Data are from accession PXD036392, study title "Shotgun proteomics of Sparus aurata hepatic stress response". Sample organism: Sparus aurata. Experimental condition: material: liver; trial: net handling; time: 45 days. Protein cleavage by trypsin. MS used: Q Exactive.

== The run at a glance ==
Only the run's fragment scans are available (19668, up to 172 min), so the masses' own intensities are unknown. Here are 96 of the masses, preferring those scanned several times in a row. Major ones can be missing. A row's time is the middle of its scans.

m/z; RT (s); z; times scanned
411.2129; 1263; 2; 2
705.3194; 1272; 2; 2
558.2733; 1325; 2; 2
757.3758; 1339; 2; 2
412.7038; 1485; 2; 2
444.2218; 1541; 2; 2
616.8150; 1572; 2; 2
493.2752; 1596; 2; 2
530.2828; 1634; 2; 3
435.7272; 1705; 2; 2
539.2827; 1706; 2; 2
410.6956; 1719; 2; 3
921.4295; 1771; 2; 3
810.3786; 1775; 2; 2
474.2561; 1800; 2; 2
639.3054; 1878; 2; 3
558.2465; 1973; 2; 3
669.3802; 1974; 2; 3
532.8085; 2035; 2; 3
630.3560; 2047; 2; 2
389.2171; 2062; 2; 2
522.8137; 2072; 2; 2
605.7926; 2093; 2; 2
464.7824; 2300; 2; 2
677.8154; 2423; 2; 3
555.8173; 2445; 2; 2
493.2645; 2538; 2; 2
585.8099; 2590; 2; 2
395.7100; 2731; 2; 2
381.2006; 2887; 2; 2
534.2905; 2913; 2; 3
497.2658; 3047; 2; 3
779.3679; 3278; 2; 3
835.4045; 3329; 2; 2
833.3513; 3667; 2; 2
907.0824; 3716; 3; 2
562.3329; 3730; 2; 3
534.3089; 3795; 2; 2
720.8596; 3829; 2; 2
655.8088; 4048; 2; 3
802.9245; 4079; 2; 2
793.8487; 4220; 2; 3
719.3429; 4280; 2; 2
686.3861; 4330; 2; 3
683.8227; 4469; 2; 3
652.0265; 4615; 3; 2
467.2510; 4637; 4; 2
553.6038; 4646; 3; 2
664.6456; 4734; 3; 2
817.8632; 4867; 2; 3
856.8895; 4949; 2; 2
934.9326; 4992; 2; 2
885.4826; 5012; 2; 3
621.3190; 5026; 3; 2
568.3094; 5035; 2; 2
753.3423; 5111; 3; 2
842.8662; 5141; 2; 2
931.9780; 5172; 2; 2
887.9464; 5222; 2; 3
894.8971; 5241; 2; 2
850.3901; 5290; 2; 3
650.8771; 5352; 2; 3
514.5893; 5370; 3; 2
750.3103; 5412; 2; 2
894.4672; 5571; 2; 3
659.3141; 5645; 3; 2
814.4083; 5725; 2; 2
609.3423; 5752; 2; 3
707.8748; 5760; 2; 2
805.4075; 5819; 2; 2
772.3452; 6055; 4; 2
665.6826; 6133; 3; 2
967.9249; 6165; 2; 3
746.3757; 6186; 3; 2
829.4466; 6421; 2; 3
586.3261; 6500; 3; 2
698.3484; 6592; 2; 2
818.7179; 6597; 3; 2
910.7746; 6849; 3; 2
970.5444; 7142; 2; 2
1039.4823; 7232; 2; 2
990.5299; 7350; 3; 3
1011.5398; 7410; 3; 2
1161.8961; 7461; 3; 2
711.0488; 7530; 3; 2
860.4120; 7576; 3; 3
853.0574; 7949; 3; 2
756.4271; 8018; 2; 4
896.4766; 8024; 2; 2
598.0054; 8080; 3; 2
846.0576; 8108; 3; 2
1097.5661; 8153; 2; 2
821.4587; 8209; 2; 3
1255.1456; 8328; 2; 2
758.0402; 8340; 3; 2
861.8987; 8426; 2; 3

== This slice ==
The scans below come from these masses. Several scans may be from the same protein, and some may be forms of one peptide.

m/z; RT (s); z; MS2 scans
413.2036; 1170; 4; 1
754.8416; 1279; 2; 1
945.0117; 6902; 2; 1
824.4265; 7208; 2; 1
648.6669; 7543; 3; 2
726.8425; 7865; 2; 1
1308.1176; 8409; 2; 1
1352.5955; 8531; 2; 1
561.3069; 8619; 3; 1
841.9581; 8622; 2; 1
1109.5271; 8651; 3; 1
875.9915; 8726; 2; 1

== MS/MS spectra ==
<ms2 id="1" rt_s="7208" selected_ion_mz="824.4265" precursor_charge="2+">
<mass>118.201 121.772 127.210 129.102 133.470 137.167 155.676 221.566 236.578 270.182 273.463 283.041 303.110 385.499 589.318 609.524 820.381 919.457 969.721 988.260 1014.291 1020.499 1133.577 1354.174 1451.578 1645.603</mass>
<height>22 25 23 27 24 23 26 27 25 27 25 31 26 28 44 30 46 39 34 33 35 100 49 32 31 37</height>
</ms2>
Ion assignments:
129.102 a2+
270.182 b3+
303.110 int(C[Carbamidomethyl]AA)
589.318 y5+
820.381 y7+
919.457 y8+
1020.499 y9+
1133.577 y10+
Top candidate: VGLNMLTVC[Carbamidomethyl]AAEELK
ID confidence: probable
From: a variant or close relative of C-factor-like (LOC115575887, A0A671YXL5)

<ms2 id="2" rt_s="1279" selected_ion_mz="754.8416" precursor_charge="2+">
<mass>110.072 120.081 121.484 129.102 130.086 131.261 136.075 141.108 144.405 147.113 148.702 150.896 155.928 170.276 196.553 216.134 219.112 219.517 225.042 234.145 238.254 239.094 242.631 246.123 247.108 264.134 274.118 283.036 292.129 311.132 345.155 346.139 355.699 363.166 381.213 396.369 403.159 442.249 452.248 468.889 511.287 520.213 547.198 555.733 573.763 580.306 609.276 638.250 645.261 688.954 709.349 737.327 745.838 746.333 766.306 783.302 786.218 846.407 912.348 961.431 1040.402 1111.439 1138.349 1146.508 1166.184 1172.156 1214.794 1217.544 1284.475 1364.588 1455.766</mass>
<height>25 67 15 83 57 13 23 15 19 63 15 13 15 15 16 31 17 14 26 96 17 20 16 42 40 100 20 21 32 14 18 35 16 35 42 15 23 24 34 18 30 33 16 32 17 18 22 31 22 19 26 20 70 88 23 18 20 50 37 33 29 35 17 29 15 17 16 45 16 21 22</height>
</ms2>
Ion assignments:
110.072 imm(H)
120.081 imm(F)
129.102 y1-H2O+
130.086 y1-NH3+
136.075 imm(Y)
147.113 y1+
216.134 y2-H2O+
219.112 int(AF)
234.145 y2+
264.134 a2+
274.118 b2-H2O+
292.129 b2+
345.155 b3-H2O+
346.139 b3-NH3+
363.166 b3+
381.213 y3+
403.159 b4-NH3+
452.248 y4+
520.213 b9-H2O++
555.733 b10-H2O++
573.763 y10++
580.306 y5+
609.276 y11++
645.261 b6-H2O+
709.349 y6+
745.838 precursor-H2O++
746.333 precursor-NH3++
783.302 b7-NH3+
846.407 y7+
912.348 b8-NH3+
961.431 y8+
1040.402 b9-NH3+
1111.439 b10-NH3+
1146.508 y10+
1217.544 y11+
Top candidate: QYAGQDHEQAFSK
ID confidence: confident
From: Sigma non-opioid intracellular receptor 1 (SIGMAR1, A0A671VYF9)

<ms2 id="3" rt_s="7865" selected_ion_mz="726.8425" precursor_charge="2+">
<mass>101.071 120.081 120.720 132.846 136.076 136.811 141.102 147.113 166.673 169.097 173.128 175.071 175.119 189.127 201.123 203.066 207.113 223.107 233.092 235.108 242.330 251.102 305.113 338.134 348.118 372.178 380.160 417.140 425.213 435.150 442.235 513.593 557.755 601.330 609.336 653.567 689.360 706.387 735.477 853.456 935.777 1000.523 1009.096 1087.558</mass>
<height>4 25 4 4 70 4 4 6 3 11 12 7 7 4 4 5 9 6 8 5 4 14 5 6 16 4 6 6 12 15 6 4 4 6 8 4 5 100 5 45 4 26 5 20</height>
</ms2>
Ion assignments:
120.081 imm(F)
136.076 imm(Y)
141.102 int(PA-CO)
169.097 int(PA)
173.128 int(IS-CO)
175.071 a2+
175.119 y1+
201.123 int(IS)
203.066 b2+
207.113 int(SF-CO)
223.107 int(SY-CO)
233.092 int(SY-H2O)
235.108 int(SF)
251.102 int(SY)
338.134 a3+
348.118 b3-H2O+
425.213 y3+
435.150 b4-H2O+
609.336 y5+
689.360 y6-NH3+
706.387 y6+
853.456 y7+
1000.523 y8+
1087.558 y9+
Top candidate: DSYSFFPAISYR
ID confidence: confident
From: C-factor-like (LOC115575887, A0A671YXL5)

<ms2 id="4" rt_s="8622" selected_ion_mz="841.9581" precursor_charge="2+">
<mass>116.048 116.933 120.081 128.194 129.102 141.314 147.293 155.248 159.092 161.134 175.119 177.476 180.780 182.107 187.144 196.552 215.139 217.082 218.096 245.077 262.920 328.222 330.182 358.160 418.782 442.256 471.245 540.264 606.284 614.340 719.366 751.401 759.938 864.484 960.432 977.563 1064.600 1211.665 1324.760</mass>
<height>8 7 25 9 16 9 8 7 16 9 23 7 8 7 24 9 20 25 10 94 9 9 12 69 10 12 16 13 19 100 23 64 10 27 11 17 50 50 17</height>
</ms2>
Ion assignments:
120.081 imm(F)
159.092 imm(W)
175.119 y1+
217.082 a2+
245.077 b2+
358.160 b3+
442.256 y3-H2O+
471.245 b4+
614.340 y5+
751.401 y6+
864.484 y7+
977.563 y8+
1064.600 y9+
1211.665 y10+
1324.760 y11+
Top candidate: DEILFSLLHPGWVR with an M+1 precursor
ID confidence: confident
From: C-factor-like (LOC115575887, A0A671YXL5)

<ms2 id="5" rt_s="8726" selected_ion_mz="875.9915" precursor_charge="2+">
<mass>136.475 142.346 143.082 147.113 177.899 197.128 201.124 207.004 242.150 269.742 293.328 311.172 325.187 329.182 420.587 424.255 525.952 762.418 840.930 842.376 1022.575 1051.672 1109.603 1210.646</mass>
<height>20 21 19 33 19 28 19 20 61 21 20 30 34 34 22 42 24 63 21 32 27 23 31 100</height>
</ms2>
Ion assignments:
143.082 b2+
147.113 y1+
201.124 int(SI)
242.150 b3+
762.418 y7+
1022.575 y9+
1109.603 y10+
1210.646 y11+
Top candidate: AAVVSITSFLGSMQLVK
ID confidence: probable
From: C-factor-like (LOC115575887, A0A671YXL5)

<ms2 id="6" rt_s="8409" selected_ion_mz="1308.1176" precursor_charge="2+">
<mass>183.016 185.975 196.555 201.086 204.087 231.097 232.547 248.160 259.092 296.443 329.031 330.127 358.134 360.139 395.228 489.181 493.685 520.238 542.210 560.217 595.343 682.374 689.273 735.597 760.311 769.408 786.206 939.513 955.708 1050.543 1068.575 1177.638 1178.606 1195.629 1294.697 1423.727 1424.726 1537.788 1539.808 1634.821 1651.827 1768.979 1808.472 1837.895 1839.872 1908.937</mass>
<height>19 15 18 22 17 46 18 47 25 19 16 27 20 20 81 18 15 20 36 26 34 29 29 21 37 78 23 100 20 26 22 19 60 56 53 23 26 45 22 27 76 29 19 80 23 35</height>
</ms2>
Ion assignments:
201.086 int(EA)
231.097 b2+
248.160 y2+
259.092 int(EE)
330.127 int(EEA)
358.134 int(NNE)
360.139 b3+
395.228 y3+
489.181 b4+
542.210 b5-H2O+
560.217 b5+
595.343 y5+
682.374 y6+
689.273 b6-H2O+
760.311 b7-H2O+
769.408 y7+
939.513 y9+
1050.543 y10-NH3+
1178.606 y11-NH3+
1195.629 y11+
1294.697 y12+
1423.727 y13+
1424.726 y13+ isotope
1537.788 y14+
1651.827 y15+
1837.895 y16+
1908.937 y17+
Top candidate: TEEEAFAWNNEVQQGLSSSIFTK
ID confidence: confident
From: aldehyde dehydrogenase (NAD(+)) (ALDH7A1, A0A671URL5)

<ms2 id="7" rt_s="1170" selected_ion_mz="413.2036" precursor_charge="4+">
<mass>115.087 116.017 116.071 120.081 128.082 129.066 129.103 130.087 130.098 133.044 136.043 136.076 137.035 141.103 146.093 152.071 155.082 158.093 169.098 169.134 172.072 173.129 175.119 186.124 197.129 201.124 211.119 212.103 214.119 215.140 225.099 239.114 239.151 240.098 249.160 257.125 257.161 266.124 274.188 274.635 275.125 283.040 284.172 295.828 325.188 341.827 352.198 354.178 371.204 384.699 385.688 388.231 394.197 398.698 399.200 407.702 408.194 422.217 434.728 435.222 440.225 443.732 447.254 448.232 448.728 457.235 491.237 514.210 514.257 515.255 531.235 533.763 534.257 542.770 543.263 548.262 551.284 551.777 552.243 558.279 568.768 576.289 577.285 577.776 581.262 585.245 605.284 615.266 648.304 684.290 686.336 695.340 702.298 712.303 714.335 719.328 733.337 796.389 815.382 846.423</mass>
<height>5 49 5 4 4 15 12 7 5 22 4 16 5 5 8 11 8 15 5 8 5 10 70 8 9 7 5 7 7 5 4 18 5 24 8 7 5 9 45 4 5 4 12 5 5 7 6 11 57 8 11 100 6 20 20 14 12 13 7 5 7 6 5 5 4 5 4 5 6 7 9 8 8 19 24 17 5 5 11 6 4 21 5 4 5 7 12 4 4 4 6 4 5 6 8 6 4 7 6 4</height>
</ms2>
Ion assignments:
133.044 imm(C(cam))
158.093 y1-NH3+
172.072 int(NG)
173.129 int(LS-CO)
175.119 y1+
186.124 int(VN-CO)
201.124 int(LS)
214.119 int(VN)
225.099 int(SH)
239.114 b2-H2O+
240.098 b2-NH3+
257.125 b2+
257.161 y2-NH3+
266.124 y4-NH3++
274.188 y2+
274.635 y4++
275.125 int(HH)
352.198 b3-H2O+
371.204 y3-NH3+
388.231 y3+
407.702 b7-H2O++
408.194 b7-NH3++
514.257 b9-H2O++
531.235 y4-NH3+
542.770 b10-H2O++
543.263 b10-NH3++
548.262 y4+
551.777 b10++
576.289 b5-H2O+
605.284 y5+
702.298 y6-NH3+
714.335 b6-NH3+
719.328 y6+
815.382 b7-NH3+
Top candidate: QQLSHHTVNGC[Carbamidomethyl]NVR
ID confidence: confident
From: Fumarylacetoacetase (FAH, A0A671THB9)

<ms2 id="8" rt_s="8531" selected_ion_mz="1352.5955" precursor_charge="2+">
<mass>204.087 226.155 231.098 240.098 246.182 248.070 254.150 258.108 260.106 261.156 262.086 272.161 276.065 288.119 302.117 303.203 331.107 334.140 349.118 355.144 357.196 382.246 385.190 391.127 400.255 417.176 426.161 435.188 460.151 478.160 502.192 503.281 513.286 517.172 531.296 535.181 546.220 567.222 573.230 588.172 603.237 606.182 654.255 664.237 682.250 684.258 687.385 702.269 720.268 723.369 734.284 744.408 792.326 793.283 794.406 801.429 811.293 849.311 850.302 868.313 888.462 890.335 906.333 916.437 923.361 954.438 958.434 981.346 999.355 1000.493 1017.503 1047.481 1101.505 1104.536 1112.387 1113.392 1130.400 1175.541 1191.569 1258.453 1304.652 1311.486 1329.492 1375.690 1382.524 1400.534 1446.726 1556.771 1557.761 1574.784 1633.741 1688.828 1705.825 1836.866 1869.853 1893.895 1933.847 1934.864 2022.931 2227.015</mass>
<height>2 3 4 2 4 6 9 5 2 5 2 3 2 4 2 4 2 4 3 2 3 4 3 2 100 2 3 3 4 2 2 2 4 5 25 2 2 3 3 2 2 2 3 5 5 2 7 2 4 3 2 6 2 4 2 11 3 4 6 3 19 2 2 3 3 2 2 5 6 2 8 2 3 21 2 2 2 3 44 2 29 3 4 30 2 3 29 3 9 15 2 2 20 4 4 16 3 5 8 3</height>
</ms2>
Ion assignments:
231.098 int(TE)
246.182 y2+
248.070 b2+
254.150 int(PGV)
260.106 int(MQ)
262.086 int(C[Carbamidomethyl]T)
272.161 int(ALS)
288.119 int(TEG)
303.203 y3+
331.107 b3-H2O+
334.140 int(EGF)
349.118 b3+
382.246 y4-H2O+
385.190 int(GVMP)
391.127 int(C[Carbamidomethyl]TE)
400.255 y4+
435.188 int(TEGF)
460.151 b4-H2O+
478.160 b4+
517.172 b5-H2O+
531.296 y5+
535.181 b5+
654.255 a6+
664.237 b6-H2O+
682.250 b6+
687.385 y7+
744.408 y8+
793.283 b7-H2O+
801.429 y9+
811.293 b7+
850.302 b8-H2O+
868.313 b8+
888.462 y10+
981.346 b9-H2O+
999.355 b9+
1017.503 y11+
1104.536 y12+
1112.387 b10-H2O+
1113.392 b10-H2O+ isotope
1130.400 b10+
1191.569 y13+
1258.453 b11+
1304.652 y14+
1311.486 b12-H2O+
1329.492 b12+
1375.690 y15+
1382.524 b13-H2O+
1400.534 b13+
1446.726 y16+
1556.771 y17-H2O+
1557.761 y17-NH3+
1574.784 y17+
1705.825 y18+
1836.866 y19+
1893.895 y20+
2022.931 y21+
2227.015 y23+
Top candidate: SC[Carbamidomethyl]TEGFEGMMQAALSSESGGGVMPGVK
ID confidence: confident
From: Neutral cholesterol ester hydrolase 1 (nceh1a, A0A671WPV2)

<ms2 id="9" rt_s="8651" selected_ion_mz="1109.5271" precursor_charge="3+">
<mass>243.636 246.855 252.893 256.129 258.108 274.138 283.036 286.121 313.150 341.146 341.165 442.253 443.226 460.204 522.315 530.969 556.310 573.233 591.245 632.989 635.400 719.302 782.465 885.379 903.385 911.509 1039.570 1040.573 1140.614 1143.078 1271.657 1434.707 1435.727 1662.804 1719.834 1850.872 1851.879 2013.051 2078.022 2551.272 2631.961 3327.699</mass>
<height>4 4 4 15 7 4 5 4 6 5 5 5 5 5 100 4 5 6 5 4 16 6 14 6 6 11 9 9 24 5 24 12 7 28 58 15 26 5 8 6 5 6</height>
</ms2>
Ion assignments:
256.129 b3-H2O+
258.108 int(QE)
274.138 b3+
286.121 int(MGP)
443.226 int(LNTN)
460.204 b5+
522.315 y4+
573.233 b6-H2O+
591.245 b6+
635.400 y5+
719.302 b7+
782.465 y6+
903.385 b9-H2O+
911.509 y7+
1039.570 y8+
1040.573 y8+ isotope
1140.614 y9+
1271.657 y10+
1434.707 y11+
1662.804 y13+
1719.834 y14+
1850.872 y15+
1851.879 y15+ isotope
Top candidate: TTAEGMQTTLNTNLMGPMYMTQEFLPHLR
ID confidence: confident
From: a variant or close relative of C-factor-like (LOC115575887, A0A671YXL5)

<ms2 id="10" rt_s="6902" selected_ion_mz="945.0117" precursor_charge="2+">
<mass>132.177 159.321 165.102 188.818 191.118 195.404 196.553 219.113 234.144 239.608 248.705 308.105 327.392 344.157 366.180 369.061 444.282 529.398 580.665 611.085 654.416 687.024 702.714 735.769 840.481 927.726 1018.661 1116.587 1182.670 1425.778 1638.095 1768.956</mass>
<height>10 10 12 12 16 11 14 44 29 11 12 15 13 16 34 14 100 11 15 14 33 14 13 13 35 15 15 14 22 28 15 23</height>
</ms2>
Ion assignments:
191.118 a2+
219.113 b2+
234.144 y2+
344.157 int(GGQT)
366.180 b3+
444.282 y4+
654.416 y6+
840.481 y8+
1182.670 y11+
Top candidate: AFFVGGQTQLGEPIPISK
ID confidence: probable
From: Fumarylacetoacetase (FAH, A0A671THB9)

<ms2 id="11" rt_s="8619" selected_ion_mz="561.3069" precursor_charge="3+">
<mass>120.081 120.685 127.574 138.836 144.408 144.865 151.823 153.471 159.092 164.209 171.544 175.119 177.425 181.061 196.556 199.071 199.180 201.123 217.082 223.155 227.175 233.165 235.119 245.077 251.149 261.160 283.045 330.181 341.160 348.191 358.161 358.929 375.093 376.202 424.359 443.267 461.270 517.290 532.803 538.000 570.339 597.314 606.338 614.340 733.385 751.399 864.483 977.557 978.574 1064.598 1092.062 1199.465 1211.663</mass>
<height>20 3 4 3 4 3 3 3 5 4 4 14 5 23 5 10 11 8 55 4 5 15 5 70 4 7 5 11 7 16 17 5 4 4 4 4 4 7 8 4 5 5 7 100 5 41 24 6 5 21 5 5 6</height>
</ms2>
Ion assignments:
120.081 imm(F)
159.092 imm(W)
175.119 y1+
199.180 int(IL-CO)
201.123 int(SL)
217.082 a2+
223.155 int(LH-CO)
227.175 int(IL)
233.165 int(LF-CO)
235.119 int(HP)
245.077 b2+
251.149 int(LH)
261.160 int(LF)
330.181 int(LFS-H2O)
341.160 int(PGW)
348.191 int(LFS)
358.161 b3+
376.202 y6++
517.290 y4+
532.803 y9++
597.314 y5-NH3+
606.338 y10++
614.340 y5+
751.399 y6+
864.483 y7+
1064.598 y9+
1211.663 y10+
Top candidate: DEILFSLLHPGWVR
ID confidence: confident
From: C-factor-like (LOC115575887, A0A671YXL5)

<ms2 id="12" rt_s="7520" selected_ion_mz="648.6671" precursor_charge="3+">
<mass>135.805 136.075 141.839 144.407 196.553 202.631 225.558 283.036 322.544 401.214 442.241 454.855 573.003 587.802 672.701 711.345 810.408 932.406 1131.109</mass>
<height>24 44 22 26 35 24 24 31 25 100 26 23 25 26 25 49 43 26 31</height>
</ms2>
Ion assignments:
136.075 imm(Y)
401.214 y3+
711.345 b6+
810.408 b7+
Top candidate: HFLSPEVLASYAIDPER
ID confidence: possible
From: Neutral cholesterol ester hydrolase 1 (nceh1a, A0A671WPV2), if the peptide is right

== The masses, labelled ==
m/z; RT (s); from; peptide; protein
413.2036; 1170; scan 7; QQLSHHTVNGC[Carbamidomethyl]NVR; FAH
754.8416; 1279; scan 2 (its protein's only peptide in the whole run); QYAGQDHEQAFSK; SIGMAR1 (rests on one peptide)
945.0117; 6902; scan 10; AFFVGGQTQLGEPIPISK; FAH
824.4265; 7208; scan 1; VGLNMLTVC[Carbamidomethyl]AAEELK; a variant or close relative of C-factor-like (A0A671YXL5)
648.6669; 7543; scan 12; HFLSPEVLASYAIDPER (uncertain); nceh1a, if the peptide is right
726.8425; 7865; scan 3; DSYSFFPAISYR; C-factor-like (A0A671YXL5)
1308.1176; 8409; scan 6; TEEEAFAWNNEVQQGLSSSIFTK; ALDH7A1
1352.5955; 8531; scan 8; SC[Carbamidomethyl]TEGFEGMMQAALSSESGGGVMPGVK; nceh1a
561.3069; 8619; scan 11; DEILFSLLHPGWVR; C-factor-like (A0A671YXL5)
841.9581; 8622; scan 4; DEILFSLLHPGWVR with an M+1 precursor; C-factor-like (A0A671YXL5)
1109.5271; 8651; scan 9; TTAEGMQTTLNTNLMGPMYMTQEFLPHLR; a variant or close relative of C-factor-like (A0A671YXL5)
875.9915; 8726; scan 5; AAVVSITSFLGSMQLVK; C-factor-like (A0A671YXL5)

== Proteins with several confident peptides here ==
- Scans 1, 3, 4, 5, 9 and 11: 5 peptides of C-factor-like (LOC115575887, A0A671YXL5) or of its close relatives.
- Scans 7 and 10: 2 peptides of Fumarylacetoacetase (FAH, A0A671THB9). These scans cover residues 203-220 and 328-341 of its 418 residues.